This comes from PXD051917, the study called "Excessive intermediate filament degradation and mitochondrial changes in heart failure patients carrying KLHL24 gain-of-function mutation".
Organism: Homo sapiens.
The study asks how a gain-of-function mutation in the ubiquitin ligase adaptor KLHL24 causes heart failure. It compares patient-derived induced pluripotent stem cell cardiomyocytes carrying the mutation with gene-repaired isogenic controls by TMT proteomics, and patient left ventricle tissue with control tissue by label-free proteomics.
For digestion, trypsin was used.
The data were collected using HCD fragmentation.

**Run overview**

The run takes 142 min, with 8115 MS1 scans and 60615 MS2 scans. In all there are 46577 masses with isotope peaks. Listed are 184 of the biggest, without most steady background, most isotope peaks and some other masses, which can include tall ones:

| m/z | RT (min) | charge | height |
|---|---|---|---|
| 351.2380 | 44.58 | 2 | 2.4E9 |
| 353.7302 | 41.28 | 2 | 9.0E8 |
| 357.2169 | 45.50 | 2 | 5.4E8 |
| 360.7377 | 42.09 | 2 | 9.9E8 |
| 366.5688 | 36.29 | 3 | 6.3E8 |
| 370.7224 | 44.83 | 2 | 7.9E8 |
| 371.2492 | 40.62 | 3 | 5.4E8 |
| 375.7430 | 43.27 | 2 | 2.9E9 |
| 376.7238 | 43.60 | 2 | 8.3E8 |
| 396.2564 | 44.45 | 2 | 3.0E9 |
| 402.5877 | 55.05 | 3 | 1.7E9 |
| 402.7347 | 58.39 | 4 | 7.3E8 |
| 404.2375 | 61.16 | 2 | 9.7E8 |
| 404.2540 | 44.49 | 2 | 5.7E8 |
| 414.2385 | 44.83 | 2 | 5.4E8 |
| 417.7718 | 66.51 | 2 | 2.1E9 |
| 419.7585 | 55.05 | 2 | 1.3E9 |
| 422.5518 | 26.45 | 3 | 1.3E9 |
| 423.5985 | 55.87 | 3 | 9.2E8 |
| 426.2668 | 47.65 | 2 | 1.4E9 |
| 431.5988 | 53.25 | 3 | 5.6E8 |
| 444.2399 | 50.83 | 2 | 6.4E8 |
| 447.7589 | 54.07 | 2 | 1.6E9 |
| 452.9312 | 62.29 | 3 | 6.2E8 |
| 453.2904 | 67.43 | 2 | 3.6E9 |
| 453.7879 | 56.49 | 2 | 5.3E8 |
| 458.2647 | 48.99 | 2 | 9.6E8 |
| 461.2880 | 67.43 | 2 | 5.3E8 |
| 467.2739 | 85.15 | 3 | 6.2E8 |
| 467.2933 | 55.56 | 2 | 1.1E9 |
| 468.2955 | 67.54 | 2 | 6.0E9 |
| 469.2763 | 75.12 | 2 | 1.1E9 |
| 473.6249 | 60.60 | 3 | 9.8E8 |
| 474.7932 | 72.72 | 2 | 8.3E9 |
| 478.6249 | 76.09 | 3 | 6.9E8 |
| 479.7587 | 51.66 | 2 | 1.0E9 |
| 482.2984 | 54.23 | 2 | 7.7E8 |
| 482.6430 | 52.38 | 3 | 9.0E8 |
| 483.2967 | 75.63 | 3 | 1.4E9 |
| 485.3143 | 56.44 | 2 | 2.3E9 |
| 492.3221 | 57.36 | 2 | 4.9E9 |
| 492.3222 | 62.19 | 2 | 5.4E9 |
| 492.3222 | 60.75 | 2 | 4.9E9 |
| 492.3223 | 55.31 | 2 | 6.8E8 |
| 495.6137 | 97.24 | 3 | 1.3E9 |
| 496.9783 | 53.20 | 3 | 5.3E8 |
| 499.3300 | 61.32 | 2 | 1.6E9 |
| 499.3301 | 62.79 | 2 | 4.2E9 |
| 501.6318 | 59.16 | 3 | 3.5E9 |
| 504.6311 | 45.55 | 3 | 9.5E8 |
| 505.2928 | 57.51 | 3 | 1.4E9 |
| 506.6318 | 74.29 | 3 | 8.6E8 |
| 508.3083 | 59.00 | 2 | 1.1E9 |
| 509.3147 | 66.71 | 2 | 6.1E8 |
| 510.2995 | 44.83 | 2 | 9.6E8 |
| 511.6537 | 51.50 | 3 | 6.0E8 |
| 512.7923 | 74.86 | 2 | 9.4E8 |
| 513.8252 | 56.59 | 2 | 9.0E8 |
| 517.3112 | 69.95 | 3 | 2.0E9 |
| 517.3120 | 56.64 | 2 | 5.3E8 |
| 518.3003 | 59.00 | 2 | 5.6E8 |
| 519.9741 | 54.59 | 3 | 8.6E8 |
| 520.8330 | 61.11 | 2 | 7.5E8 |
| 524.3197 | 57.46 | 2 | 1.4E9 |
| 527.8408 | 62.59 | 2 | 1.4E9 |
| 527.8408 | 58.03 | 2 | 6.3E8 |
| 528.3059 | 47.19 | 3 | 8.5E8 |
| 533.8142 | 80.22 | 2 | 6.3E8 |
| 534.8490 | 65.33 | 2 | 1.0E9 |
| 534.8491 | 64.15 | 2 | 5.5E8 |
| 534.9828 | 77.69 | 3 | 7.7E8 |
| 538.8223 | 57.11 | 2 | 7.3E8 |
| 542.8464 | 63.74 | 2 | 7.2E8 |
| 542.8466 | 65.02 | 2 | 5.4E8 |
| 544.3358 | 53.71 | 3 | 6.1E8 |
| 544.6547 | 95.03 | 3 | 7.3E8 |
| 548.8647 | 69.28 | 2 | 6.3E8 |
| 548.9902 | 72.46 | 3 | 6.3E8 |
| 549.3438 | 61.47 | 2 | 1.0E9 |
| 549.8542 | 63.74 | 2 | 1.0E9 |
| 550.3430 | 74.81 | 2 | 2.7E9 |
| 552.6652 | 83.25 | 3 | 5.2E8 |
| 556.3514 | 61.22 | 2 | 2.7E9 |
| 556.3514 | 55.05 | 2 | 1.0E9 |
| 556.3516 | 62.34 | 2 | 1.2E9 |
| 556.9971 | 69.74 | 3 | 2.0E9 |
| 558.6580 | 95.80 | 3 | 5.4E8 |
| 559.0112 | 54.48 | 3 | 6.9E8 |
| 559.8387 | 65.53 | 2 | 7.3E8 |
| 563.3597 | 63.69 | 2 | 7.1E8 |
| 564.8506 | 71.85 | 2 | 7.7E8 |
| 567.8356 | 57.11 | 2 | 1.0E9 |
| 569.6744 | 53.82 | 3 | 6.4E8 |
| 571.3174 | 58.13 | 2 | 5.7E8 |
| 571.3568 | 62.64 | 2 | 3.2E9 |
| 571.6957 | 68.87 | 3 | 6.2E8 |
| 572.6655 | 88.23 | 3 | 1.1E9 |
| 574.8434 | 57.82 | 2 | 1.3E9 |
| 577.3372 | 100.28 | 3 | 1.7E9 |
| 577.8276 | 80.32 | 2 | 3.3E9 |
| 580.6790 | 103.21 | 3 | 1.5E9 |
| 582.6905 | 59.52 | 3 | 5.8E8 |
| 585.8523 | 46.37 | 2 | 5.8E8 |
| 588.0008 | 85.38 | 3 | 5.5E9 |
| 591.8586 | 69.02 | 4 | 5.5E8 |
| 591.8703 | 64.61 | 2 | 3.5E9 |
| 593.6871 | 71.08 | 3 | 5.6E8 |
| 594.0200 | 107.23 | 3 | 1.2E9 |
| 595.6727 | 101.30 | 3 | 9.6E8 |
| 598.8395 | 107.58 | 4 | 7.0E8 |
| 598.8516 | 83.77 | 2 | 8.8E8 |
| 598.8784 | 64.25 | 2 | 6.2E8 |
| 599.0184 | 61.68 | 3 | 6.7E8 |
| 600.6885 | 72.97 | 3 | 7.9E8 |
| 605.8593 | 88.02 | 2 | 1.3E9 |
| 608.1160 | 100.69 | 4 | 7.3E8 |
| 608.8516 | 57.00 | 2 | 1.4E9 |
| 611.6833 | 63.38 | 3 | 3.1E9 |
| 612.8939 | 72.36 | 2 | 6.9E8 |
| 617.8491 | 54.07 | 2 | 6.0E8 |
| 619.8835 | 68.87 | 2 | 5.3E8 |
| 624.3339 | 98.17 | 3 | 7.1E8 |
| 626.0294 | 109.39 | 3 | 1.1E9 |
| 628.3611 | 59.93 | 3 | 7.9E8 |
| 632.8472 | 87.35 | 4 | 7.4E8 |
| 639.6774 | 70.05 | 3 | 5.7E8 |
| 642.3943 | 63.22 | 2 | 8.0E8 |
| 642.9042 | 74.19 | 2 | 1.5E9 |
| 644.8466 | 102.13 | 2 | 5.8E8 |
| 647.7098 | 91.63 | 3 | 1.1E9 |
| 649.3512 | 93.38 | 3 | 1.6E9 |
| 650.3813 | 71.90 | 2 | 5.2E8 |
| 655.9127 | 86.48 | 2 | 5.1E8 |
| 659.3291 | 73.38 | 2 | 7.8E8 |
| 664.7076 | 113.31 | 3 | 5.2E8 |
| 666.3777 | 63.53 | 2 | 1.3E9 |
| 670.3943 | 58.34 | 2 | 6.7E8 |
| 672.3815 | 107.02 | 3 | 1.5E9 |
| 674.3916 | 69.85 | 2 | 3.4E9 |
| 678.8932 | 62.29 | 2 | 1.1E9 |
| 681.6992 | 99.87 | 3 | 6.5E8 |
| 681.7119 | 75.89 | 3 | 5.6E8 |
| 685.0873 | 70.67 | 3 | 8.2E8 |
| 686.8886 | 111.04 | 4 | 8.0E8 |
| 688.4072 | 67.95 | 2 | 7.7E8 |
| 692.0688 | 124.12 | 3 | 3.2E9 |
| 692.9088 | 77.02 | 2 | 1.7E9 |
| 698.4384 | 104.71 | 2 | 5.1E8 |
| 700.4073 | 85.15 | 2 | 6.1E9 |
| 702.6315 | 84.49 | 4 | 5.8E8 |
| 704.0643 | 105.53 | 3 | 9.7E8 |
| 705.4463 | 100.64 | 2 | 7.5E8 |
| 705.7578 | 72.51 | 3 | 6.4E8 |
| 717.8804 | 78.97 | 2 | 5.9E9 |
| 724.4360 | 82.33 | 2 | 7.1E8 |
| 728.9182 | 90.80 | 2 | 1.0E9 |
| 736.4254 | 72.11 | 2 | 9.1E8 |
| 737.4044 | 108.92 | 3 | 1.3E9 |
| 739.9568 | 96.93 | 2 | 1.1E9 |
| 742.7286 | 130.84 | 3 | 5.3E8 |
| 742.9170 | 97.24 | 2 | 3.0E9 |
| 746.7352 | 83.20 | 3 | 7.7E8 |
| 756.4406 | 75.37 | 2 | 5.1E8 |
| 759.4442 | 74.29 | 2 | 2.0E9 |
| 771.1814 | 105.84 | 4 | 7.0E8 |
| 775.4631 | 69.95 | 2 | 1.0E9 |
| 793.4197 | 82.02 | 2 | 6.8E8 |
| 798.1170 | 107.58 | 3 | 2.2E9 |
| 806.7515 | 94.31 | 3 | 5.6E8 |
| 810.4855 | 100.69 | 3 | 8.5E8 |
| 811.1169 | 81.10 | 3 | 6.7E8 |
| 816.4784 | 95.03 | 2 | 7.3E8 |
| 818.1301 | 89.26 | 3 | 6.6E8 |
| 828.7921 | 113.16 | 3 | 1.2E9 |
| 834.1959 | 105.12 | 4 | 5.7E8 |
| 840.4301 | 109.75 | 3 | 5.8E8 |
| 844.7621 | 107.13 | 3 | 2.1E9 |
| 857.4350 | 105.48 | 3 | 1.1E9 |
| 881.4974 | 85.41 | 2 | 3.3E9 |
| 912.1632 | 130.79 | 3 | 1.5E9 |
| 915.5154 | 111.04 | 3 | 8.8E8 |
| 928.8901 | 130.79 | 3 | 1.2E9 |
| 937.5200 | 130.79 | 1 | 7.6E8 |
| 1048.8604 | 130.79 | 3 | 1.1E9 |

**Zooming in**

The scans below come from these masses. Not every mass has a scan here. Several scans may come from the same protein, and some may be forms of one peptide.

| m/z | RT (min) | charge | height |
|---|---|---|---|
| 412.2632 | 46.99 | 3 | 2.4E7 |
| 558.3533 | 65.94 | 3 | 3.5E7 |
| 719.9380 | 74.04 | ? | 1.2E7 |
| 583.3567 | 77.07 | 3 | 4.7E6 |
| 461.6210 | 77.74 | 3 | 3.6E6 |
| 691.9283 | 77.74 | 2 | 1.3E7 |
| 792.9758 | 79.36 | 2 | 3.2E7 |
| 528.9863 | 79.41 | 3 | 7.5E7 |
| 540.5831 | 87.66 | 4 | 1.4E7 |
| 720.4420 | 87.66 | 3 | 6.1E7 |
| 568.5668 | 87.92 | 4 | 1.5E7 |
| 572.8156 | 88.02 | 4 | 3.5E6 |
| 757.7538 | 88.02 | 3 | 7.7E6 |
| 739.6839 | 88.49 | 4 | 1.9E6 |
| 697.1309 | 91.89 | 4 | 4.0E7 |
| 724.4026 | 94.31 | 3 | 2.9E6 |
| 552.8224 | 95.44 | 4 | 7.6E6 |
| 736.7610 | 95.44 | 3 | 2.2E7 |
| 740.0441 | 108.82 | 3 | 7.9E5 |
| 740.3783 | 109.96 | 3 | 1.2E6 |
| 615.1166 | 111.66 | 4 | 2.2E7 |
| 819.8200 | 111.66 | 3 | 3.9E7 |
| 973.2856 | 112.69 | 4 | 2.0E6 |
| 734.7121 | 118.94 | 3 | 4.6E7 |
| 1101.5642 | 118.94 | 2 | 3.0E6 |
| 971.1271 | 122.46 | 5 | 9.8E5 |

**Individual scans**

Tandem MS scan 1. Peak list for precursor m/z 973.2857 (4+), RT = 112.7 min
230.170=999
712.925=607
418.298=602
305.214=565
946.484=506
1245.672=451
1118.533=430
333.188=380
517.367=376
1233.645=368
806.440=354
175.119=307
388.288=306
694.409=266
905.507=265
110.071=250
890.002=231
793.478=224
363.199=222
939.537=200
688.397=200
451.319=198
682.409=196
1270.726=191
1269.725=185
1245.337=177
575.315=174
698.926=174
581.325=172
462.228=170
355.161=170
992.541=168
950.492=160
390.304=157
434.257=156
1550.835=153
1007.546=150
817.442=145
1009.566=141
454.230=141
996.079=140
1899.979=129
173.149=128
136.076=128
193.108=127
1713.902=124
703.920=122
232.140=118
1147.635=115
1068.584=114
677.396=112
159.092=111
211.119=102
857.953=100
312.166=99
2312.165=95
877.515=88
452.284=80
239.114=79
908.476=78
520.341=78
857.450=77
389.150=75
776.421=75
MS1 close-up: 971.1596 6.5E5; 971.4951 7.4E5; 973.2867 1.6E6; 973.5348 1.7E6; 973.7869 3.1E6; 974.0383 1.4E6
Ranking: {"(tmtpro)-LVC(cam)EVSK(tmtpro)PGAEVIWYK(tmtpro)GDEEIIETGR": "very high, 99%"}
Source protein: Titin (TTN, Q8WZ42)
Ion assignments: 175.119 is y1; 232.140 is y2; 333.188 is y3; 462.228 is y4; 575.315 is y5; 688.397 is y6; 817.442 is y7; 946.484 is y8; 1118.533 is y10; 1550.835 is y11; 1713.902 is y12; 857.450 is y12^2; 1899.979 is y13; 950.492 is y13^2; 1233.645 is y19^2; 418.298 is b1; 517.367 is b2; 677.396 is b3; 806.440 is b4; 905.507 is b5; 992.541 is b6; 712.925 is b7^2; 890.002 is b11^2; 939.537 is b12^2; 996.079 is b13^2; 703.920 is b7-H2O^2; 390.304 is a1; 877.515 is a5; 355.161 is internal PGAE; 389.150 is internal VC(cam)E; 454.230 is internal PGAEV; 520.341 is internal SK(tmtpro); 136.076 is immonium Y; 159.092 is immonium W; 305.214 is cleaved tag; 857.953 is y12^2 13C

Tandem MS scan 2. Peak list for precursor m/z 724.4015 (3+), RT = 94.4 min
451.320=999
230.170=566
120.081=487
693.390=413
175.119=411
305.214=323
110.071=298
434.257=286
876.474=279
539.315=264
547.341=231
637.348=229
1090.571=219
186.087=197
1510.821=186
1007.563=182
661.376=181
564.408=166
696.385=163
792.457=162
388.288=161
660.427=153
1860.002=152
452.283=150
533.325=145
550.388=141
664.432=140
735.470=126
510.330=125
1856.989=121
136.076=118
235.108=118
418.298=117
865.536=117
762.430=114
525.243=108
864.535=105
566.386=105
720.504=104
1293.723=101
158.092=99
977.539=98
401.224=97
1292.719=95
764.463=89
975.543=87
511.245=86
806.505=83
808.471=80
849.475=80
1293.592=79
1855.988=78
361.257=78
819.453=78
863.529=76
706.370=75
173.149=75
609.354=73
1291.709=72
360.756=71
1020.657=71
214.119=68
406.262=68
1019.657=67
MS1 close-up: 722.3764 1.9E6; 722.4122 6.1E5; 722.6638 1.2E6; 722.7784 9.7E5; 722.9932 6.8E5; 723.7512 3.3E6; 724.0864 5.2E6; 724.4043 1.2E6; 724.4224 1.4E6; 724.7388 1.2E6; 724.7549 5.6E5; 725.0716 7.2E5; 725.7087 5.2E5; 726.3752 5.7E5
Ranking: {"(tmtpro)-LDQTGGVDFQAANVK(tmtpro)": "very high, 99%"}
Source protein: Titin (TTN, Q8WZ42)
Ion assignments: 451.320 is y1; 550.388 is y2; 664.432 is y3; 735.470 is y4; 806.505 is y5; 1510.821 is y12; 418.298 is b1; 533.325 is b2; 762.430 is b4; 819.453 is b5; 876.474 is b6; 975.543 is b7; 1090.571 is b8; 696.385 is y11-H2O^2; 214.119 is internal GGV; 120.081 is immonium F; 305.214 is cleaved tag

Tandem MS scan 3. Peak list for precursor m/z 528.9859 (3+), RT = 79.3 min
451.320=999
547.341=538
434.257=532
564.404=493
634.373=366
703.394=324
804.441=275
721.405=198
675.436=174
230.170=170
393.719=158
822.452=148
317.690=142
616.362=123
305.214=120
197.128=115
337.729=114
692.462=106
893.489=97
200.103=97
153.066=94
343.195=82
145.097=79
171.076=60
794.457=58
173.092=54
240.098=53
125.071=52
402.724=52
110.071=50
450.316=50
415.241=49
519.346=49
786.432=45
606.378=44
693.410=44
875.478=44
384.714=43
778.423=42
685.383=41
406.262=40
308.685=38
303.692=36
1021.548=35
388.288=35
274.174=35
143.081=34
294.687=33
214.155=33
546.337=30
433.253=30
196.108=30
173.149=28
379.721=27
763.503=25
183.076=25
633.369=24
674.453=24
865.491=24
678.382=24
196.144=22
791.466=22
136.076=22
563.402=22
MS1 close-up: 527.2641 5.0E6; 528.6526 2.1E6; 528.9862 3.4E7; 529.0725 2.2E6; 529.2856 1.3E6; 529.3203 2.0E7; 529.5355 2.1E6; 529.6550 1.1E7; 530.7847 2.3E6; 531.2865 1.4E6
Ranking: {"(tmtpro)-ELSSTAQLK(tmtpro)": "very high, 99%"}
Source protein: Titin (TTN, Q8WZ42)
Ion assignments: 451.320 is y1; 564.404 is y2; 692.462 is y3; 763.503 is y4; 434.257 is b1; 547.341 is b2; 634.373 is b3; 721.405 is b4; 822.452 is b5; 893.489 is b6; 1021.548 is b7; 674.453 is y3-H2O; 675.436 is y3-NH3; 616.362 is b3-H2O; 703.394 is b4-H2O; 804.441 is b5-H2O; 875.478 is b6-H2O; 406.262 is a1; 519.346 is a2; 606.378 is a3; 693.410 is a4; 794.457 is a5; 865.491 is a6; 145.097 is internal TA-CO; 173.092 is internal TA; 200.103 is internal AQ; 305.214 is cleaved tag

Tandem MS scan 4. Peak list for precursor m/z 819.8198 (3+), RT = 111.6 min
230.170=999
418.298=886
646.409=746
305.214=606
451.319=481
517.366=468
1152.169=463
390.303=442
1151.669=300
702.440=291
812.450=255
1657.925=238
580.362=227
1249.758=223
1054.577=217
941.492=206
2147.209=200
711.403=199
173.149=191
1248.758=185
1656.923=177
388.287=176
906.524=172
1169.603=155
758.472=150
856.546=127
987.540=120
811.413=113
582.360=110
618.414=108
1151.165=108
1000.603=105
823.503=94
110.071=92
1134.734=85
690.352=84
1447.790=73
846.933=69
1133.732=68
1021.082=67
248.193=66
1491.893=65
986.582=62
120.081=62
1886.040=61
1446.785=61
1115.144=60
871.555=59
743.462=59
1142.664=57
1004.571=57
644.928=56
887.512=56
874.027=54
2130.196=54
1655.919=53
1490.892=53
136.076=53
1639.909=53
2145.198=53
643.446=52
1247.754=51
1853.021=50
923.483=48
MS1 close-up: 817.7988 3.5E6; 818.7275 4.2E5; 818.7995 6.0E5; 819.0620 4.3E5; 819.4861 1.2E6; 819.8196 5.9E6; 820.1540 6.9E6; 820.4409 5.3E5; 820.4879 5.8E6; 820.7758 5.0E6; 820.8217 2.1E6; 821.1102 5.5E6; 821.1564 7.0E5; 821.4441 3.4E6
Ranking: {"(tmtpro)-IVEPLK(tmtpro)DIETMEK(tmtpro)": "very high, 99%"}
Source protein: Titin (TTN, Q8WZ42)
Ion assignments: 451.319 is y1; 580.362 is y2; 711.403 is y3; 812.450 is y4; 941.492 is y5; 1054.577 is y6; 1169.603 is y7; 906.524 is y10^2; 418.298 is b1; 517.366 is b2; 646.409 is b3; 743.462 is b4; 856.546 is b5; 644.928 is b6^2; 702.440 is b7^2; 823.503 is b9^2; 874.027 is b10^2; 923.483 is y5-H2O; 390.303 is a1; 618.414 is a3; 643.446 is internal PLK(tmtpro); 758.472 is internal PLK(tmtpro)D; 871.555 is internal PLK(tmtpro)DI; 1000.603 is internal PLK(tmtpro)DIE; 305.214 is cleaved tag

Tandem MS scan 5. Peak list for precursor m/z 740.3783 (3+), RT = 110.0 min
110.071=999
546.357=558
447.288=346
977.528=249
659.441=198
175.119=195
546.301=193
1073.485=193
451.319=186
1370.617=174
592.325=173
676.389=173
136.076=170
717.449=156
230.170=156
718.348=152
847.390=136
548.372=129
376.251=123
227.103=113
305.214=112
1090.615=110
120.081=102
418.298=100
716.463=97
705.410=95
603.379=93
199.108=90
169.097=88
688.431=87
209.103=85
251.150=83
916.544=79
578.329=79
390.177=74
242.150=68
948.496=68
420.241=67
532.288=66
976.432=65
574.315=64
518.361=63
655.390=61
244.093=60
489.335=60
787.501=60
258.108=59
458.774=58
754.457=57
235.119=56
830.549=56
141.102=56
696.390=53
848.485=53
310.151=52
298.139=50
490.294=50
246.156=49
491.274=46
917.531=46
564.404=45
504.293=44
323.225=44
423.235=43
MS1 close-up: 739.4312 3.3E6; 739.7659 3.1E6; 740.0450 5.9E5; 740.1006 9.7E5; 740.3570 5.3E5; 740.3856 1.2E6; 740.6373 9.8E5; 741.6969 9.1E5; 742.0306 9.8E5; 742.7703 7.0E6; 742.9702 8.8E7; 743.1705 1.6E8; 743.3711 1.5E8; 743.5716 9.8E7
Ranking: {"(tmtpro)-DATLQDMGTYVVM(ox)VGAAR as its M+1 isotope": "low, 60%", "(tmtpro)-DATLQDM(ox)GTYVVMVGAAR as its M+1 isotope": "very low, 25%", "other": "very low, 15%"}
The peaks do not settle the modification site.
Source protein: Titin (TTN, Q8WZ42)
Ion assignments, taking the likeliest candidate: 175.119 is y1; 246.156 is y2; 420.241 is b1; 491.274 is b2; 592.325 is b3; 705.410 is b4; 948.496 is b6; 655.390 is y7-CH4SO; 754.457 is y8-CH4SO; 574.315 is b3-H2O; 136.076 is immonium Y; 305.214 is cleaved tag

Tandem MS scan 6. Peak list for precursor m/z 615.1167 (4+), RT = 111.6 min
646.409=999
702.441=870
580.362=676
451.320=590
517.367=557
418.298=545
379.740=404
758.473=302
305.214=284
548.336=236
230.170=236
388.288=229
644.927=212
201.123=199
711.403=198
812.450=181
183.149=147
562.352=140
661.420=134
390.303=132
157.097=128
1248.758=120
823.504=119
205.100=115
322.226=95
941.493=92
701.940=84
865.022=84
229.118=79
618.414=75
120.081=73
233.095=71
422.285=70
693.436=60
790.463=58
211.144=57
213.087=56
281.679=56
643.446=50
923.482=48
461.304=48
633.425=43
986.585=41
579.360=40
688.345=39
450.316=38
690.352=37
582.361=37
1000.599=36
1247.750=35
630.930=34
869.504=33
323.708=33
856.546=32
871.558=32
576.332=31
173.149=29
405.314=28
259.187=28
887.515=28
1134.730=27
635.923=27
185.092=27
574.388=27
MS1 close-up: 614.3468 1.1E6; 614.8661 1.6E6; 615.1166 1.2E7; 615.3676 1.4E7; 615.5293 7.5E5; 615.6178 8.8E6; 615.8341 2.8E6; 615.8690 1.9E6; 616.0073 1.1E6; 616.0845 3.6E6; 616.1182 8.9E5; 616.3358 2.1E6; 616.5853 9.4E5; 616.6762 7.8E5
The same neutral mass as scan 4, at another charge and at about the same time. The peaks in common include that scan's b6^2, b7^2, b9^2, y1, y2, y3, y4 and y5.
Ranking: {"(tmtpro)-IVEPLK(tmtpro)DIETMEK(tmtpro)": "very high, 99%"}
Source protein: Titin (TTN, Q8WZ42)
Ion assignments: 451.320 is y1; 580.362 is y2; 711.403 is y3; 812.450 is y4; 941.493 is y5; 418.298 is b1; 517.367 is b2; 646.409 is b3; 856.546 is b5; 644.927 is b6^2; 702.441 is b7^2; 823.504 is b9^2; 562.352 is y2-H2O; 281.679 is y2-H2O^2; 923.482 is y5-H2O; 635.923 is b6-H2O^2; 693.436 is b7-H2O^2; 865.022 is b10-H2O^2; 390.303 is a1; 618.414 is a3; 183.149 is internal PL-CO; 201.123 is internal VE-CO; 205.100 is internal TM-CO; 211.144 is internal PL; 229.118 is internal VE; 233.095 is internal TM; 548.336 is internal K(tmtpro)D; 643.446 is internal PLK(tmtpro); 661.420 is internal LK(tmtpro)D; 758.473 is internal PLK(tmtpro)D; 790.463 is internal K(tmtpro)DIE; 871.558 is internal PLK(tmtpro)DI; 1000.599 is internal PLK(tmtpro)DIE; 305.214 is cleaved tag

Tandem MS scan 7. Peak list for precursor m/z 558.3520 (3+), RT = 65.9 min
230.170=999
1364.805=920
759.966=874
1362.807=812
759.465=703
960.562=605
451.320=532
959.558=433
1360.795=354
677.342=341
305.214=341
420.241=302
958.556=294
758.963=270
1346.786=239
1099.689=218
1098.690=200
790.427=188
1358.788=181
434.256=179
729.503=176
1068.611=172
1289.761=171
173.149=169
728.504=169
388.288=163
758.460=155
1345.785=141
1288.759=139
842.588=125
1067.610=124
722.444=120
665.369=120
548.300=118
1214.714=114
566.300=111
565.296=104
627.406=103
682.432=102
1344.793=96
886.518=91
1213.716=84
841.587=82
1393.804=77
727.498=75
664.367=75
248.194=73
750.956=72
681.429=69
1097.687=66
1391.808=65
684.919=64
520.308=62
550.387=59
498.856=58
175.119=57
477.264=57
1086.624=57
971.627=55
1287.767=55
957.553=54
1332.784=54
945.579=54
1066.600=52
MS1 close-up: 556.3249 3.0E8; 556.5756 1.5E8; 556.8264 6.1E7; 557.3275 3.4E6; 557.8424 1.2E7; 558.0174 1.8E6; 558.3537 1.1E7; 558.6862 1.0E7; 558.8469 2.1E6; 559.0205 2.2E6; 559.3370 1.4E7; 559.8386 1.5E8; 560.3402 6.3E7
Ranking: {"(tmtpro)-DGAEIK(tmtpro)K(tmtpro)": "high, 90%"}
Source protein: Titin (TTN, Q8WZ42)
Ion assignments: 451.320 is y1; 498.856 is y3^2; 627.406 is y6^2; 420.241 is b1; 477.264 is b2; 548.300 is b3; 677.342 is b4; 790.427 is b5; 520.308 is a3; 305.214 is cleaved tag

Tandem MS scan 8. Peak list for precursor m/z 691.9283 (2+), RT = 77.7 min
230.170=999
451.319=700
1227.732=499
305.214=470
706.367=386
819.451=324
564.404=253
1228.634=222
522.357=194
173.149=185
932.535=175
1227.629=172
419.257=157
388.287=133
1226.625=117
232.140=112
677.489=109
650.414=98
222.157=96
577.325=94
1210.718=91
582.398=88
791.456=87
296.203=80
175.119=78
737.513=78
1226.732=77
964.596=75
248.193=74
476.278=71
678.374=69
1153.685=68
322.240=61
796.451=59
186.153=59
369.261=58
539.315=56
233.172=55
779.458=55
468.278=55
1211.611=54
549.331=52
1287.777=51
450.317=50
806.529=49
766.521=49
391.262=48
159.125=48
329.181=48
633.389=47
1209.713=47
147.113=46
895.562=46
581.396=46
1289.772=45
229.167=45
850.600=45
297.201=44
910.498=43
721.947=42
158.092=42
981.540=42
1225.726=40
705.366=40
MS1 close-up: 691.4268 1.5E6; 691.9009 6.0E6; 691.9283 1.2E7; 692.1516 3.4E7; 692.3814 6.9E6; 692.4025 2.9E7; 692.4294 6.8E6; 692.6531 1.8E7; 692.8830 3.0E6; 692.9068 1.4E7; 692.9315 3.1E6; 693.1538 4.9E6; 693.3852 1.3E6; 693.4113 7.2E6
Ranking: {"(tmtpro)-NGTEILK(tmtpro)": "very high, 99%"}
Source protein: Titin (TTN, Q8WZ42)
Ion assignments: 451.319 is y1; 564.404 is y2; 677.489 is y3; 806.529 is y4; 964.596 is y6; 419.257 is b1; 476.278 is b2; 577.325 is b3; 706.367 is b4; 819.451 is b5; 932.535 is b6; 391.262 is a1; 549.331 is a3; 678.374 is a4; 791.456 is a5; 305.214 is cleaved tag

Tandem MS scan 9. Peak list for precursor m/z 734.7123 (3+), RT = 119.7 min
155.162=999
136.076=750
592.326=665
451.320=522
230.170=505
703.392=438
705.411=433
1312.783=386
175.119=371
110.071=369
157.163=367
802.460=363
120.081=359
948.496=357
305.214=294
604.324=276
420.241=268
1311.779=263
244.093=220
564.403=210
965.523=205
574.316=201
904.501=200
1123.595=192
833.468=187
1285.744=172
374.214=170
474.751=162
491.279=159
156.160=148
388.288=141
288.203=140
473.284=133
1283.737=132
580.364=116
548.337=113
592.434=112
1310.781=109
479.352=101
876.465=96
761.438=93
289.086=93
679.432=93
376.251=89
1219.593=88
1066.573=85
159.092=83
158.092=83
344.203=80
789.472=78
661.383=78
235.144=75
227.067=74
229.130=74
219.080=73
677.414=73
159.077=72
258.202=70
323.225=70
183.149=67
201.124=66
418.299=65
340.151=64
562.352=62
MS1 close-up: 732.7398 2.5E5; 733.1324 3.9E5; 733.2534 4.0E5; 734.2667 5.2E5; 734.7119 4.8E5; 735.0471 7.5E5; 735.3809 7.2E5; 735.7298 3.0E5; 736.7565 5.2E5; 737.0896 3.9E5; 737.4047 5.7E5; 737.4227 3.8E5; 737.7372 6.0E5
Ranking: {"(tmtpro)-DATLQDMGTYVVMVGAAR": "very high, 99%"}
Source protein: Titin (TTN, Q8WZ42)
Ion assignments: 175.119 is y1; 374.214 is y4; 473.284 is y5; 604.324 is y6; 703.392 is y7; 802.460 is y8; 965.523 is y9; 1066.573 is y10; 1123.595 is y11; 420.241 is b1; 491.279 is b2; 592.326 is b3; 705.411 is b4; 833.468 is b5; 948.496 is b6; 158.092 is y1-NH3; 229.130 is y2-NH3; 474.751 is y9-NH3^2; 574.316 is b3-H2O; 1219.593 is b9-H2O; 677.414 is a4; 159.077 is internal GT; 244.093 is internal QD; 136.076 is immonium Y; 305.214 is cleaved tag

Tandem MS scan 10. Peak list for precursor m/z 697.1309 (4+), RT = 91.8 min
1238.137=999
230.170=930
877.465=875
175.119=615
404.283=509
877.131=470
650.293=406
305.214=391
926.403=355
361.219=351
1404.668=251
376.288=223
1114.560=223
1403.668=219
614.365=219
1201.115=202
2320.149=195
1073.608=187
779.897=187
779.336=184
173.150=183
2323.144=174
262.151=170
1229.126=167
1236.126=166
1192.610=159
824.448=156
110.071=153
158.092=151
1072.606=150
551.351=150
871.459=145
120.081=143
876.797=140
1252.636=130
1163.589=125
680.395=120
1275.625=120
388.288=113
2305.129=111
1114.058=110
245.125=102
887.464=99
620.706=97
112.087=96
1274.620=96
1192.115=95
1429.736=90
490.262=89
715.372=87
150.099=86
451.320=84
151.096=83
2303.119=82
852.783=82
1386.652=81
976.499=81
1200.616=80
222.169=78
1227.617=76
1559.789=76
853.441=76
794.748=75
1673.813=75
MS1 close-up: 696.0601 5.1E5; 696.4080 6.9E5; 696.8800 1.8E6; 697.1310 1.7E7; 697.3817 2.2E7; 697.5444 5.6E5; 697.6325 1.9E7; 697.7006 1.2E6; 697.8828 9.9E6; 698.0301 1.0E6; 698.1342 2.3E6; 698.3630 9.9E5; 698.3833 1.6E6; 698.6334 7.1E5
Ranking: {"(tmtpro)-VFEK(tmtpro)DEAK(tmtpro)FEC(cam)EVSR": "very high, 99%"}
Source protein: Titin (TTN, Q8WZ42)
Ion assignments: 175.119 is y1; 262.151 is y2; 361.219 is y3; 490.262 is y4; 650.293 is y5; 779.336 is y6; 926.403 is y7; 1429.736 is y9; 715.372 is y9^2; 779.897 is y10^2; 1673.813 is y11; 794.748 is y14^3; 404.283 is b1; 551.351 is b2; 680.395 is b3; 614.365 is b5^2; 620.706 is b8^3; 158.092 is y1-NH3; 245.125 is y2-NH3; 376.288 is a1; 824.448 is internal FEK(tmtpro)D; 112.087 is immonium R-NH3; 120.081 is immonium F; 305.214 is cleaved tag

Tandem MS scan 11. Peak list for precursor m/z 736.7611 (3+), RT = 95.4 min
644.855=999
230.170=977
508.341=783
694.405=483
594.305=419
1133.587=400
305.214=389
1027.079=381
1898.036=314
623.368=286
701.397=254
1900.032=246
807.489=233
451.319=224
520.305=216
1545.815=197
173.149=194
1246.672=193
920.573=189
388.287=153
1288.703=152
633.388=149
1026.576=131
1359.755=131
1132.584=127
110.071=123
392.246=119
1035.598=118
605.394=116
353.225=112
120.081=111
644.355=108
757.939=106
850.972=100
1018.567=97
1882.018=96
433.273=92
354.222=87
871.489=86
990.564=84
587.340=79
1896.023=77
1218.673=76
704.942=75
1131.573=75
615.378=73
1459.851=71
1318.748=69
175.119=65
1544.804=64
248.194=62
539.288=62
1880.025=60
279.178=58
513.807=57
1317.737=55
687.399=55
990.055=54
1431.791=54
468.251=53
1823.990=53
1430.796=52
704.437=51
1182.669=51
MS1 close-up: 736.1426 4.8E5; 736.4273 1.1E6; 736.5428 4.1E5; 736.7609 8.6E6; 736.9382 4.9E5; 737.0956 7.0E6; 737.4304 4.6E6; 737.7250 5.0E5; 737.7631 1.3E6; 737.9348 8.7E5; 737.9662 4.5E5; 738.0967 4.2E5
Ranking: {"(tmtpro)-SSDK(tmtpro)FDIIADGK(tmtpro)": "very high, 99%"}
Source protein: Titin (TTN, Q8WZ42)
Ion assignments: 451.319 is y1; 508.341 is y2; 623.368 is y3; 694.405 is y4; 807.489 is y5; 920.573 is y6; 1035.598 is y7; 1182.669 is y8; 392.246 is b1; 594.305 is b3; 513.807 is b4^2; 587.340 is b5^2; 1288.703 is b6; 644.855 is b6^2; 701.397 is b7^2; 757.939 is b8^2; 850.972 is b10^2; 1018.567 is y7-NH3; 120.081 is immonium F; 305.214 is cleaved tag

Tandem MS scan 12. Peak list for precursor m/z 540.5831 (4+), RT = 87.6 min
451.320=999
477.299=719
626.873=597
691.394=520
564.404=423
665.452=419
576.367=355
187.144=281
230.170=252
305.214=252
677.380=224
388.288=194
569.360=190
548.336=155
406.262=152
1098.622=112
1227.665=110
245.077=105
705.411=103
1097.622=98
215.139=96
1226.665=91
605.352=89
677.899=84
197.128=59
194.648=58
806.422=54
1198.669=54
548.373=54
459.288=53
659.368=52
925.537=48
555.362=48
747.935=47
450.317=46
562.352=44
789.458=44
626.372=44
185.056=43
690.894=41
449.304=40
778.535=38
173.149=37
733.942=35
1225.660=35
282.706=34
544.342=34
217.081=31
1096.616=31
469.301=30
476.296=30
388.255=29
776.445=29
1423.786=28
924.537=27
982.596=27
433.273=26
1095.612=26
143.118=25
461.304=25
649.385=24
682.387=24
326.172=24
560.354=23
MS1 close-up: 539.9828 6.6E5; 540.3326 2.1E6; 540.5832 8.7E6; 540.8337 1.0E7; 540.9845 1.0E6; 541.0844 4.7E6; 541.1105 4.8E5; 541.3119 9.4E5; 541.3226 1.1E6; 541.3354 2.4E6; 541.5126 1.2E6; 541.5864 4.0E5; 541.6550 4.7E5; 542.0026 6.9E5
Ranking: {"(tmtpro)-TAVEK(tmtpro)DEITLK(tmtpro)": "very high, 99%"}
Source protein: Titin (TTN, Q8WZ42)
Ion assignments: 451.320 is y1; 564.404 is y2; 282.706 is y2^2; 665.452 is y3; 778.535 is y4; 406.262 is b1; 477.299 is b2; 576.367 is b3; 705.411 is b4; 569.360 is b5^2; 626.873 is b6^2; 691.394 is b7^2; 747.935 is b8^2; 459.288 is b2-H2O; 560.354 is b5-H2O^2; 682.387 is b7-H2O^2; 789.458 is b9-H2O^2; 449.304 is a2; 548.373 is a3; 187.144 is internal IT-CO; 197.128 is internal IT-H2O; 215.139 is internal IT; 217.081 is internal DE-CO; 245.077 is internal DE; 544.342 is internal EK(tmtpro)-H2O; 548.336 is internal K(tmtpro)D; 562.352 is internal EK(tmtpro); 659.368 is internal EK(tmtpro)D-H2O; 677.380 is internal EK(tmtpro)D; 776.445 is internal VEK(tmtpro)D; 806.422 is internal EK(tmtpro)DE; 305.214 is cleaved tag

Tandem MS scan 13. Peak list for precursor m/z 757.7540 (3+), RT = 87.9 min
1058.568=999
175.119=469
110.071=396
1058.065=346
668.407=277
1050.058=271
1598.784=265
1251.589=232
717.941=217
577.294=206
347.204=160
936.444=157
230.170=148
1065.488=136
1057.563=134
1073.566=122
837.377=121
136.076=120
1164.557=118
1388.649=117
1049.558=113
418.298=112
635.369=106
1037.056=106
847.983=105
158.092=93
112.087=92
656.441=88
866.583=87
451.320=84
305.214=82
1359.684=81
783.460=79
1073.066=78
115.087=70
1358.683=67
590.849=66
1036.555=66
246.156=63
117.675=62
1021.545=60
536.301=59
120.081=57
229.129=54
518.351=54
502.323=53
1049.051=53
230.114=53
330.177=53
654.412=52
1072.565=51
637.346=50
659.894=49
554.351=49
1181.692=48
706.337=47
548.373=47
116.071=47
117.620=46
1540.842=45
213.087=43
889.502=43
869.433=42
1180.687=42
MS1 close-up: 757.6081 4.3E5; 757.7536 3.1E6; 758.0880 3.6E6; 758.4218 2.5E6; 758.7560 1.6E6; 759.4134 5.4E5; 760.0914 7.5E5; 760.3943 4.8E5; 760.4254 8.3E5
Ranking: {"(tmtpro)-LVRPLHSVEVMETETAR": "very high, 99%"}
Source protein: Titin (TTN, Q8WZ42)
Ion assignments: 175.119 is y1; 246.156 is y2; 347.204 is y3; 577.294 is y5; 706.337 is y6; 837.377 is y7; 936.444 is y8; 1065.488 is y9; 1164.557 is y10; 1251.589 is y11; 1388.649 is y12; 1598.784 is y14; 418.298 is b1; 554.351 is b7^2; 668.407 is b9^2; 717.941 is b10^2; 783.460 is b11^2; 847.983 is b12^2; 158.092 is y1-NH3; 229.129 is y2-NH3; 330.177 is y3-NH3; 230.114 is y4-NH3^2; 869.433 is y15-NH3^2; 656.441 is b3-NH3; 866.583 is b5-NH3; 502.323 is b6-NH3^2; 659.894 is b9-NH3^2; 889.502 is b13-H2O^2; 110.071 is immonium H; 112.087 is immonium R-NH3; 305.214 is cleaved tag

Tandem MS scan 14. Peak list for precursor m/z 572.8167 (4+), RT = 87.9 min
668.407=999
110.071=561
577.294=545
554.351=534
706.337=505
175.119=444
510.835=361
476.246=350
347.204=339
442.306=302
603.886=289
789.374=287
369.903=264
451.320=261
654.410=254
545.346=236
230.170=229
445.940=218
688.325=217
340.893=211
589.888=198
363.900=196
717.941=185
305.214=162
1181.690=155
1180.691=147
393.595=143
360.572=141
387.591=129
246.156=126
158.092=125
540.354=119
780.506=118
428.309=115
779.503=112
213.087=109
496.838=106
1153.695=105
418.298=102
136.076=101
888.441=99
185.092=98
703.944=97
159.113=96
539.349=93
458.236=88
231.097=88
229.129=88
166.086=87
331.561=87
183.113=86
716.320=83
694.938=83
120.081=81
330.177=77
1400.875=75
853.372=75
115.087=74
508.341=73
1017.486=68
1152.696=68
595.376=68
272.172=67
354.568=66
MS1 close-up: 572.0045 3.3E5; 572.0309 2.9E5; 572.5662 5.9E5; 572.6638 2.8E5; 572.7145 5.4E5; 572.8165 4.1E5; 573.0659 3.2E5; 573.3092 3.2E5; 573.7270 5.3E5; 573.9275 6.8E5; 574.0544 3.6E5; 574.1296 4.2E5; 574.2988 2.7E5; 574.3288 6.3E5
Ranking: {"(tmtpro)-LVRPLHSVEVM(ox)ETETAR as its M+1 isotope": "very high, 99%"}
Source protein: Titin (TTN, Q8WZ42)
Ion assignments: 175.119 is y1; 246.156 is y2; 347.204 is y3; 476.246 is y4; 577.294 is y5; 706.337 is y6; 853.372 is y7; 418.298 is b1; 442.306 is b5^2; 510.835 is b6^2; 340.893 is b6^3; 554.351 is b7^2; 369.903 is b7^3; 603.886 is b8^2; 668.407 is b9^2; 445.940 is b9^3; 717.941 is b10^2; 158.092 is y1-NH3; 229.129 is y2-NH3; 330.177 is y3-NH3; 458.236 is y4-H2O; 688.325 is y6-H2O; 789.374 is y7-CH4SO; 888.441 is y8-CH4SO; 1017.486 is y9-CH4SO; 545.346 is b7-H2O^2; 595.376 is b8-NH3^2; 213.087 is internal ET-H2O; 231.097 is internal ET; 110.071 is immonium H; 305.214 is cleaved tag

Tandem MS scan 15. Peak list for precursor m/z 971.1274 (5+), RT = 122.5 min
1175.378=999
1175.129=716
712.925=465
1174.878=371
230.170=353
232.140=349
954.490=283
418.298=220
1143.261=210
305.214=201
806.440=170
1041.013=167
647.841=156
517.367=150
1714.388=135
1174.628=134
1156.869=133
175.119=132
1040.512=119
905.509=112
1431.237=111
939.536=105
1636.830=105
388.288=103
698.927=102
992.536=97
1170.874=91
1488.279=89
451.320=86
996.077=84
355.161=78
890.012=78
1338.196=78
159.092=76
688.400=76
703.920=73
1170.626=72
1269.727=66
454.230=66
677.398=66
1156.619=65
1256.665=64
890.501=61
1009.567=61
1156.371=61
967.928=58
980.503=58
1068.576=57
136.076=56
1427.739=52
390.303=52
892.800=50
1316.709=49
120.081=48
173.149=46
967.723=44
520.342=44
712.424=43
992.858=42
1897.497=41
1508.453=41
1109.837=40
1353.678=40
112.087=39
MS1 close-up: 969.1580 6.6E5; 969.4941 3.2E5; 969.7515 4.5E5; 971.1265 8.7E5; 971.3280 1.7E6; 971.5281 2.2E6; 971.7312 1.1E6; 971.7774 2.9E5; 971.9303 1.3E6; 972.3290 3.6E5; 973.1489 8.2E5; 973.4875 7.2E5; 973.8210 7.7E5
Compared with scan 1, this peptide measures about 961.49 Da heavier. The peaks in common include that scan's b4, b5, b6, b7^2, b12^2, b13^2, y1 and y2. Moved by the same mass, divided by the ion's charge: scan 1's y12^2 to 1338.196 (y20^2 here), y13^2 to 1431.237 (y21^2 here), y19^2 to 1714.388 (y27^2 here).
Ranking: {"(tmtpro)-LVC(cam)EVSK(tmtpro)PGAEVIWYK(tmtpro)GDEEIIETGRYEILTEGR": "very high, 99%"}
Source protein: Titin (TTN, Q8WZ42)
Ion assignments: 175.119 is y1; 232.140 is y2; 688.400 is y6; 980.503 is y8; 647.841 is y11^2; 954.490 is y16^2; 1040.512 is y18^2; 1256.665 is y19^2; 1338.196 is y20^2; 1431.237 is y21^2; 1714.388 is y27^2; 1143.261 is y27^3; 418.298 is b1; 517.367 is b2; 677.398 is b3; 806.440 is b4; 905.509 is b5; 992.536 is b6; 712.925 is b7^2; 939.536 is b12^2; 996.077 is b13^2; 703.920 is b7-H2O^2; 390.303 is a1; 967.723 is prec-NH3^5; 355.161 is internal PGAE; 454.230 is internal PGAEV; 520.342 is internal SK(tmtpro); 112.087 is immonium R-NH3; 136.076 is immonium Y; 159.092 is immonium W; 305.214 is cleaved tag; 967.928 is prec-NH3^5 13C; 1041.013 is y18^2 13C

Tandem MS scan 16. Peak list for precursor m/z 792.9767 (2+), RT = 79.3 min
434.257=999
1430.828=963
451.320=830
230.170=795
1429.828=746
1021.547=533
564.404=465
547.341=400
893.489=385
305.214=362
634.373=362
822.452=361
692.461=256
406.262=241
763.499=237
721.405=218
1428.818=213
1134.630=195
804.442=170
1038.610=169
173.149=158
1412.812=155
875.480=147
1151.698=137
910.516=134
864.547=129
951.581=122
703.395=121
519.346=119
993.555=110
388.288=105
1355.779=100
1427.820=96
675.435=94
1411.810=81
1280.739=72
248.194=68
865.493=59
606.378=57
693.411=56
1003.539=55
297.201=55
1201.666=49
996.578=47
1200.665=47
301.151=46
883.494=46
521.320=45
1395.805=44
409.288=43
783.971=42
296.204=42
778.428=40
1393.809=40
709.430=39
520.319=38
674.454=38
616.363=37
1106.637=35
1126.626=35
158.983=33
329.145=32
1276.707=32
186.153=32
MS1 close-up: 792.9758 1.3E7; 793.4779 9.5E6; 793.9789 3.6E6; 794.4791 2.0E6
The same neutral mass as scan 3, in a different charge state and at about the same time. Shared peaks include scan 3's b4, b5, b6, b7, y1, y2, y3 and y4.
Ranking: {"(tmtpro)-ELSSTAQLK(tmtpro)": "very high, 99%"}
Source protein: Titin (TTN, Q8WZ42)
Ion assignments: 451.320 is y1; 564.404 is y2; 692.461 is y3; 763.499 is y4; 864.547 is y5; 951.581 is y6; 1038.610 is y7; 1151.698 is y8; 434.257 is b1; 547.341 is b2; 634.373 is b3; 721.405 is b4; 822.452 is b5; 893.489 is b6; 1021.547 is b7; 1134.630 is b8; 674.454 is y3-H2O; 675.435 is y3-NH3; 616.363 is b3-H2O; 703.395 is b4-H2O; 804.442 is b5-H2O; 875.480 is b6-H2O; 1003.539 is b7-H2O; 406.262 is a1; 519.346 is a2; 606.378 is a3; 693.411 is a4; 865.493 is a6; 993.555 is a7; 1106.637 is a8; 783.971 is prec-H2O^2; 301.151 is internal TAQ; 305.214 is cleaved tag

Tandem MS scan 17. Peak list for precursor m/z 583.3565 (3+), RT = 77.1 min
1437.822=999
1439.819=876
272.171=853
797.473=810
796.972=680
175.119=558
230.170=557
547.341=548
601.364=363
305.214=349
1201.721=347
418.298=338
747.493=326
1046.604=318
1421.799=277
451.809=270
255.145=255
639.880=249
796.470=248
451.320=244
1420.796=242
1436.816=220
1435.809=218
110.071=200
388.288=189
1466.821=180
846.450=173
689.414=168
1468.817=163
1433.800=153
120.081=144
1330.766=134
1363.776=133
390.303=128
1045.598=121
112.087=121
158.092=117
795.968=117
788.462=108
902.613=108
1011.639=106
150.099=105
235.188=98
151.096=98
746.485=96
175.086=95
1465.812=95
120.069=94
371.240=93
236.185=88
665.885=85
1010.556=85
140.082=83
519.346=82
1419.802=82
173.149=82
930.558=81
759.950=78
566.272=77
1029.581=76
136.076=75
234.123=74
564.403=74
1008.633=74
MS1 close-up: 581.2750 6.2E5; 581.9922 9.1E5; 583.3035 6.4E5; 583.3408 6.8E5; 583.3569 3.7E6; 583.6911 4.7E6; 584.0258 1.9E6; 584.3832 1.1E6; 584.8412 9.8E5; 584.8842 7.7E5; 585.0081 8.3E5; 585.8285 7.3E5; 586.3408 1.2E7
Ranking: {"(tmtpro)-LEPSDK(tmtpro)VVPR": "very high, 99%"}
Source protein: Titin (TTN, Q8WZ42)
Ion assignments: 175.119 is y1; 272.171 is y2; 371.240 is y3; 902.613 is y5; 451.809 is y5^2; 1201.721 is y8; 601.364 is y8^2; 1330.766 is y9; 665.885 is y9^2; 418.298 is b1; 547.341 is b2; 846.450 is b5; 639.880 is b6^2; 689.414 is b7^2; 158.092 is y1-NH3; 255.145 is y2-NH3; 390.303 is a1; 519.346 is a2; 930.558 is internal PSDK(tmtpro)VV; 112.087 is immonium R-NH3; 305.214 is cleaved tag

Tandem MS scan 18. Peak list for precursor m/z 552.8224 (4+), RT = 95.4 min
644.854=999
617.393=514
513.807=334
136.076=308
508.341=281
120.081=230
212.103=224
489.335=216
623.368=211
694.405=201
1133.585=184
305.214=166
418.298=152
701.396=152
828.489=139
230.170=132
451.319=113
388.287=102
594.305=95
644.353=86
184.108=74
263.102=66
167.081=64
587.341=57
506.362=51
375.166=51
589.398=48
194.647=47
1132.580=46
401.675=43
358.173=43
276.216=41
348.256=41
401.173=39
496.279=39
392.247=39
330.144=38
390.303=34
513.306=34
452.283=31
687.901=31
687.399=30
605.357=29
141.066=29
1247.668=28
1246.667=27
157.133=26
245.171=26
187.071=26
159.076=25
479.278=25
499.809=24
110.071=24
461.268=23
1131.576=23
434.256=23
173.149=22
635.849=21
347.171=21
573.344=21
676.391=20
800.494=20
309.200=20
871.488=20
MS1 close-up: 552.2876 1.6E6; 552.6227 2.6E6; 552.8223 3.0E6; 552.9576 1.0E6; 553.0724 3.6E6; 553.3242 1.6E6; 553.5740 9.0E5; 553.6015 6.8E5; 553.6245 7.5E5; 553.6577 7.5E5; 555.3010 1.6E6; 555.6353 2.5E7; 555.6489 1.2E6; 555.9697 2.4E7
The same neutral mass as scan 11, in a different charge state and at about the same time. Shared peaks include scan 11's b4^2, b5^2, b6^2, b7^2, y1, y2, y3 and y4.
Ranking: {"(tmtpro)-SSDK(tmtpro)FDIIADGK(tmtpro)": "very high, 99%"}
Source protein: Titin (TTN, Q8WZ42)
Ion assignments: 451.319 is y1; 508.341 is y2; 623.368 is y3; 694.405 is y4; 392.247 is b1; 479.278 is b2; 594.305 is b3; 513.807 is b4^2; 587.341 is b5^2; 644.854 is b6^2; 701.396 is b7^2; 605.357 is y3-H2O; 676.391 is y4-H2O; 461.268 is b2-H2O; 635.849 is b6-H2O^2; 159.076 is internal AD-CO; 187.071 is internal AD; 263.102 is internal FD; 120.081 is immonium F; 305.214 is cleaved tag

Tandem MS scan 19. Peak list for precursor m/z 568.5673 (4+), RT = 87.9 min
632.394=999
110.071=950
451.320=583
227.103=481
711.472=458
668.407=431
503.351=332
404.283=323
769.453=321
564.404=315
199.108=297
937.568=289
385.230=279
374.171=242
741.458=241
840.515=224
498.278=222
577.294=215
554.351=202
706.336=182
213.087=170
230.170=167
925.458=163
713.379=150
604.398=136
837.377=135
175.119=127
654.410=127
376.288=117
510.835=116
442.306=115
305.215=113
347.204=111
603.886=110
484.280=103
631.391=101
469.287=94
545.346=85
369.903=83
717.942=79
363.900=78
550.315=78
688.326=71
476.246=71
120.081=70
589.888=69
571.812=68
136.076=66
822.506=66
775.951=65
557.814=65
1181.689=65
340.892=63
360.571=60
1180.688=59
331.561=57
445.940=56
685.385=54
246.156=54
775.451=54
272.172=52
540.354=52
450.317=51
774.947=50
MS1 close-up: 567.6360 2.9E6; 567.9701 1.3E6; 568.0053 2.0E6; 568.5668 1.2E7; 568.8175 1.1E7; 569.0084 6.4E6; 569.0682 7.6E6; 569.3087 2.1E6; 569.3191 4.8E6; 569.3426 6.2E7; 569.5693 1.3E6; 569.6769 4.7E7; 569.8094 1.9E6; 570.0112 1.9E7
Same neutral mass as scan 13, in a different charge state and at about the same time. Recurring here: that scan's b9^2, b10^2, y1, y2, y3, y5, y6 and y7.
Ranking: {"(tmtpro)-LVRPLHSVEVMETETAR": "very high, 98%"}
Source protein: Titin (TTN, Q8WZ42)
Ion assignments: 175.119 is y1; 246.156 is y2; 347.204 is y3; 476.246 is y4; 577.294 is y5; 706.336 is y6; 837.377 is y7; 442.306 is b5^2; 510.835 is b6^2; 340.892 is b6^3; 554.351 is b7^2; 369.903 is b7^3; 603.886 is b8^2; 668.407 is b9^2; 445.940 is b9^3; 717.942 is b10^2; 688.326 is y6-H2O; 545.346 is b7-H2O^2; 774.947 is b11-NH3^2; 110.071 is immonium H; 305.215 is cleaved tag; 775.451 is b11-NH3^2 13C; 775.951 is b11-NH3^2 13C2
Probably co-isolated: (tmtpro)-VVEHPEFLK(tmtpro), charge 3, m/z 569.34; its peaks: 451.320 is y1; 503.351 is b2; 564.404 is y2; 632.394 is b3; 711.472 is y3; 769.453 is b4; 840.515 is y4; 937.568 is y5

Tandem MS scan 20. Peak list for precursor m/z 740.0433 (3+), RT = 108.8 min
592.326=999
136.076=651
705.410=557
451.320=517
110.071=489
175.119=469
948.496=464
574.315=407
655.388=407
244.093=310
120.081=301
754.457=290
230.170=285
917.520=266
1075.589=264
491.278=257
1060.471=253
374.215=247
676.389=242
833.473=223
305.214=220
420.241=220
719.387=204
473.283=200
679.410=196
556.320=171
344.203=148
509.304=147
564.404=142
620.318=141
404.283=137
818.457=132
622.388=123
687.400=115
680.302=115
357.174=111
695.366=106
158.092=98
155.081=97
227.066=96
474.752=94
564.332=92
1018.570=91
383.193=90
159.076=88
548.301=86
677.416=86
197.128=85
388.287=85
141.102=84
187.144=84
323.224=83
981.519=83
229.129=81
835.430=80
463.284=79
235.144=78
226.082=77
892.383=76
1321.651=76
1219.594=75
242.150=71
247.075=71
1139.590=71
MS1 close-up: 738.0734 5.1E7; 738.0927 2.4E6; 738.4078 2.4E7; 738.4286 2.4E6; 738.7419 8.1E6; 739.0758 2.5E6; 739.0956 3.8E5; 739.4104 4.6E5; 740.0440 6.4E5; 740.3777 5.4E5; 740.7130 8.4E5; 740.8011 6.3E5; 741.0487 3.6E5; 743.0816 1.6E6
Relative to scan 9, the neutral mass is about 15.99 Da heavier. The peaks in common include that scan's b2, b3, b4, b5, b6, y1, y4 and y5. Moved by the same mass: scan 9's y6 to 620.318, y7 to 719.387, y8 to 818.457, y9 to 981.519, y11 to 1139.590.
Ranking: {"(tmtpro)-DATLQDMGTYVVM(ox)VGAAR": "very high, 99%"}
Source protein: Titin (TTN, Q8WZ42)
Ion assignments: 175.119 is y1; 374.215 is y4; 473.283 is y5; 620.318 is y6; 719.387 is y7; 818.457 is y8; 981.519 is y9; 1139.590 is y11; 420.241 is b1; 491.278 is b2; 592.326 is b3; 705.410 is b4; 833.473 is b5; 948.496 is b6; 158.092 is y1-NH3; 229.129 is y2-NH3; 556.320 is y6-CH4SO; 655.388 is y7-CH4SO; 754.457 is y8-CH4SO; 917.520 is y9-CH4SO; 1018.570 is y10-CH4SO; 1075.589 is y11-CH4SO; 1321.651 is y13-CH4SO; 574.315 is b3-H2O; 687.400 is b4-H2O; 1219.594 is b9-H2O; 463.284 is a2; 564.332 is a3; 677.416 is a4; 159.076 is internal GT; 242.150 is internal LQ; 244.093 is internal QD; 247.075 is internal DM; 357.174 is internal LQD; 136.076 is immonium Y; 305.214 is cleaved tag

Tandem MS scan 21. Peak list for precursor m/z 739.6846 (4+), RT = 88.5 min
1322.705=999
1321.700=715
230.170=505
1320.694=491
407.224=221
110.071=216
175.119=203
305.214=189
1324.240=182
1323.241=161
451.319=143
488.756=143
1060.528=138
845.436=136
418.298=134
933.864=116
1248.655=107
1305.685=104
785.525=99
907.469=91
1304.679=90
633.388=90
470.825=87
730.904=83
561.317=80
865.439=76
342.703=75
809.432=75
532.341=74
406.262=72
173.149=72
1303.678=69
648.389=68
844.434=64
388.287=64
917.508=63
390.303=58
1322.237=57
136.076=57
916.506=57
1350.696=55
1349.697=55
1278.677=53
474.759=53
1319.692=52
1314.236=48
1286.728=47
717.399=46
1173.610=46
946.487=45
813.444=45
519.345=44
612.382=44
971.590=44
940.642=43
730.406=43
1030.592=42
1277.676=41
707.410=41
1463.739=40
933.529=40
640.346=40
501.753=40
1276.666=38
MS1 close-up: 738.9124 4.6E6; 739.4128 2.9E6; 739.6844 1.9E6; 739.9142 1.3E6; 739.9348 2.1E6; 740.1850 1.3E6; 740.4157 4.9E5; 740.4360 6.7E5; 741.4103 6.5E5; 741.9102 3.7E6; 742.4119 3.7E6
Ranking: {"(tmtpro)-TLESGDK(tmtpro)YDVIADGK(tmtpro)K(tmtpro)": "high, 90%"}
Source protein: Titin (TTN, Q8WZ42)
Ion assignments: 451.319 is y1; 940.642 is y3; 470.825 is y3^2; 406.262 is b1; 519.345 is b2; 648.389 is b3; 907.469 is b6; 809.432 is b9^2; 136.076 is immonium Y; 305.214 is cleaved tag
Probably co-isolated: (tmtpro)-LNTPGELC(cam)IR, charge 2, m/z 738.91; its peaks: 175.119 is y1; 532.341 is b2; 561.317 is y4; 633.388 is b3; 844.434 is y7; 916.506 is b6

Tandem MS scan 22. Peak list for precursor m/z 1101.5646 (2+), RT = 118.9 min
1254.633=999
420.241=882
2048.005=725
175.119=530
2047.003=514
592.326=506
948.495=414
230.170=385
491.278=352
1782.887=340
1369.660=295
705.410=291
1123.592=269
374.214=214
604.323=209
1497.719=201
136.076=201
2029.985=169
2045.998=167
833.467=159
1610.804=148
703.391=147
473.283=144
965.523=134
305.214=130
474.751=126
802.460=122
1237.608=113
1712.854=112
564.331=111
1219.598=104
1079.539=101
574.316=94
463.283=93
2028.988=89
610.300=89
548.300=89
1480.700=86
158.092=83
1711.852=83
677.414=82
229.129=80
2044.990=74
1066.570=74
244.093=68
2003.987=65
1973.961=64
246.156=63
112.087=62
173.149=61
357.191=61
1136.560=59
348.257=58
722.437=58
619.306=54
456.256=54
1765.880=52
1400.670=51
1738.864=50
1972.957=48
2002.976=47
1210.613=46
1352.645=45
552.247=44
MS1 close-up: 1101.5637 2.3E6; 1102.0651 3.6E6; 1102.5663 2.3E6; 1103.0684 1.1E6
The same neutral mass as scan 9, in a different charge state. Recurring here: that scan's y4, y5, y6, y7, y8, y9, y10 and y11.
Ranking: {"(tmtpro)-DATLQDMGTYVVMVGAAR": "very high, 99%"}
Source protein: Titin (TTN, Q8WZ42)
Ion assignments: 175.119 is y1; 246.156 is y2; 374.214 is y4; 473.283 is y5; 604.323 is y6; 703.391 is y7; 802.460 is y8; 965.523 is y9; 1066.570 is y10; 1123.592 is y11; 1254.633 is y12; 1369.660 is y13; 1497.719 is y14; 1610.804 is y15; 1711.852 is y16; 1782.887 is y17; 420.241 is b1; 491.278 is b2; 592.326 is b3; 705.410 is b4; 833.467 is b5; 948.495 is b6; 1079.539 is b7; 1136.560 is b8; 1237.608 is b9; 1400.670 is b10; 158.092 is y1-NH3; 229.129 is y2-NH3; 357.191 is y4-NH3; 456.256 is y5-NH3; 474.751 is y9-NH3^2; 619.306 is y12-NH3^2; 1352.645 is y13-NH3; 1480.700 is y14-NH3; 574.316 is b3-H2O; 1219.598 is b9-H2O; 463.283 is a2; 564.331 is a3; 677.414 is a4; 244.093 is internal QD; 112.087 is immonium R-NH3; 136.076 is immonium Y; 305.214 is cleaved tag; 1712.854 is y16 13C

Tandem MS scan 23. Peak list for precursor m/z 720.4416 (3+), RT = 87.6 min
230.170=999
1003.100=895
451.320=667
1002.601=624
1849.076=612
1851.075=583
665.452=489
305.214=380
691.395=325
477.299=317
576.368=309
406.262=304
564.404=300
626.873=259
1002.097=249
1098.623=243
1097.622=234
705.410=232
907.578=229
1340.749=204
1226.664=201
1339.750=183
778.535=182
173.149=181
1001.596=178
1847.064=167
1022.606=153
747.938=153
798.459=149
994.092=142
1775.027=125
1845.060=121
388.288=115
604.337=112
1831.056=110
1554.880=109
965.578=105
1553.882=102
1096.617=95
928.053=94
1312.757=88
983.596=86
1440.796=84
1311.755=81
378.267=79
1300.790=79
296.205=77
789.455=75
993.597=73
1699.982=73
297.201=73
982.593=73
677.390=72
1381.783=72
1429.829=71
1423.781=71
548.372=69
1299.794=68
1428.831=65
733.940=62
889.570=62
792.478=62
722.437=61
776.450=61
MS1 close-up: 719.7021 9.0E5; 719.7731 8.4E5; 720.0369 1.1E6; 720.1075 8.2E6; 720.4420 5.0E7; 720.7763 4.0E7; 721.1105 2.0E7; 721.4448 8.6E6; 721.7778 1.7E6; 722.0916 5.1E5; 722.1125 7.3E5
Same neutral mass as scan 12, at another charge and at about the same time. Recurring here: scan 12's b4, b6^2, b7^2, b8^2, y1, y2, y3 and y4.
Ranking: {"(tmtpro)-TAVEK(tmtpro)DEITLK(tmtpro)": "very high, 99%"}
Source protein: Titin (TTN, Q8WZ42)
Ion assignments: 451.320 is y1; 564.404 is y2; 665.452 is y3; 778.535 is y4; 907.578 is y5; 1022.606 is y6; 792.478 is y8^2; 406.262 is b1; 477.299 is b2; 576.368 is b3; 705.410 is b4; 626.873 is b6^2; 1381.783 is b7; 691.395 is b7^2; 747.938 is b8^2; 798.459 is b9^2; 889.570 is y5-H2O; 789.455 is b9-H2O^2; 378.267 is a1; 548.372 is a3; 776.450 is internal VEK(tmtpro)D; 305.214 is cleaved tag

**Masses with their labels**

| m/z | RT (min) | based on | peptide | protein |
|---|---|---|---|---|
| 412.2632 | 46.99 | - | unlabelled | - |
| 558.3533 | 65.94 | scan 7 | (tmtpro)-DGAEIK(tmtpro)K(tmtpro) | TTN |
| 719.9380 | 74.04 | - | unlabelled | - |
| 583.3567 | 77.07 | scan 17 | (tmtpro)-LEPSDK(tmtpro)VVPR | TTN |
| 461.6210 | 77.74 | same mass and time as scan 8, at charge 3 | (tmtpro)-NGTEILK(tmtpro) | TTN |
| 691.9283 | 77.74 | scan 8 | (tmtpro)-NGTEILK(tmtpro) | TTN |
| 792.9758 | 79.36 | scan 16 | (tmtpro)-ELSSTAQLK(tmtpro) | TTN |
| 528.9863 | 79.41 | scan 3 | (tmtpro)-ELSSTAQLK(tmtpro) | TTN |
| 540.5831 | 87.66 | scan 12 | (tmtpro)-TAVEK(tmtpro)DEITLK(tmtpro) | TTN |
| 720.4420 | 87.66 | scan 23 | (tmtpro)-TAVEK(tmtpro)DEITLK(tmtpro) | TTN |
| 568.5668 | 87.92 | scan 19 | (tmtpro)-LVRPLHSVEVMETETAR | TTN |
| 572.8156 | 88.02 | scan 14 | (tmtpro)-LVRPLHSVEVM(ox)ETETAR as its M+1 isotope | TTN |
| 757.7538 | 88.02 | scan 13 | (tmtpro)-LVRPLHSVEVMETETAR | TTN |
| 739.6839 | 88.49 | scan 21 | (tmtpro)-TLESGDK(tmtpro)YDVIADGK(tmtpro)K(tmtpro) | TTN |
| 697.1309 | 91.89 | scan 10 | (tmtpro)-VFEK(tmtpro)DEAK(tmtpro)FEC(cam)EVSR | TTN |
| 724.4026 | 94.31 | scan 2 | (tmtpro)-LDQTGGVDFQAANVK(tmtpro) | TTN |
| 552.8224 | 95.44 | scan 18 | (tmtpro)-SSDK(tmtpro)FDIIADGK(tmtpro) | TTN |
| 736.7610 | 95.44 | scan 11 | (tmtpro)-SSDK(tmtpro)FDIIADGK(tmtpro) | TTN |
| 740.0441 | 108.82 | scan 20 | (tmtpro)-DATLQDMGTYVVM(ox)VGAAR | TTN |
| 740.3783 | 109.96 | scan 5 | (tmtpro)-DATLQDMGTYVVM(ox)VGAAR as its M+1 isotope (site uncertain) | TTN |
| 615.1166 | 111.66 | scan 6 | (tmtpro)-IVEPLK(tmtpro)DIETMEK(tmtpro) | TTN |
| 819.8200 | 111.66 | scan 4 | (tmtpro)-IVEPLK(tmtpro)DIETMEK(tmtpro) | TTN |
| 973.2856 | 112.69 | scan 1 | (tmtpro)-LVC(cam)EVSK(tmtpro)PGAEVIWYK(tmtpro)GDEEIIETGR | TTN |
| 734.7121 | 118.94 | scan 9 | (tmtpro)-DATLQDMGTYVVMVGAAR | TTN |
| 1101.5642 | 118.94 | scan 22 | (tmtpro)-DATLQDMGTYVVMVGAAR | TTN |
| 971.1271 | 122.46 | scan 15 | (tmtpro)-LVC(cam)EVSK(tmtpro)PGAEVIWYK(tmtpro)GDEEIIETGRYEILTEGR | TTN |

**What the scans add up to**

- Scans 1, 2, 3, 4, 5, 6, 7, 8, 9, 10, 11, 12, 13, 14, 15, 16, 17, 18, 19, 20, 21, 22 and 23: 14 peptides of Titin (TTN, Q8WZ42). These scans cover residues 12453-12464, 12576-12584, 12600-12610, 12778-12792, 13036-13052, 13097-13111, 13162-13171, 13247-13253, 13336-13342, 13409-13442, 13517-13532, 13539-13556 and 13663-13675 of its 34350 residues.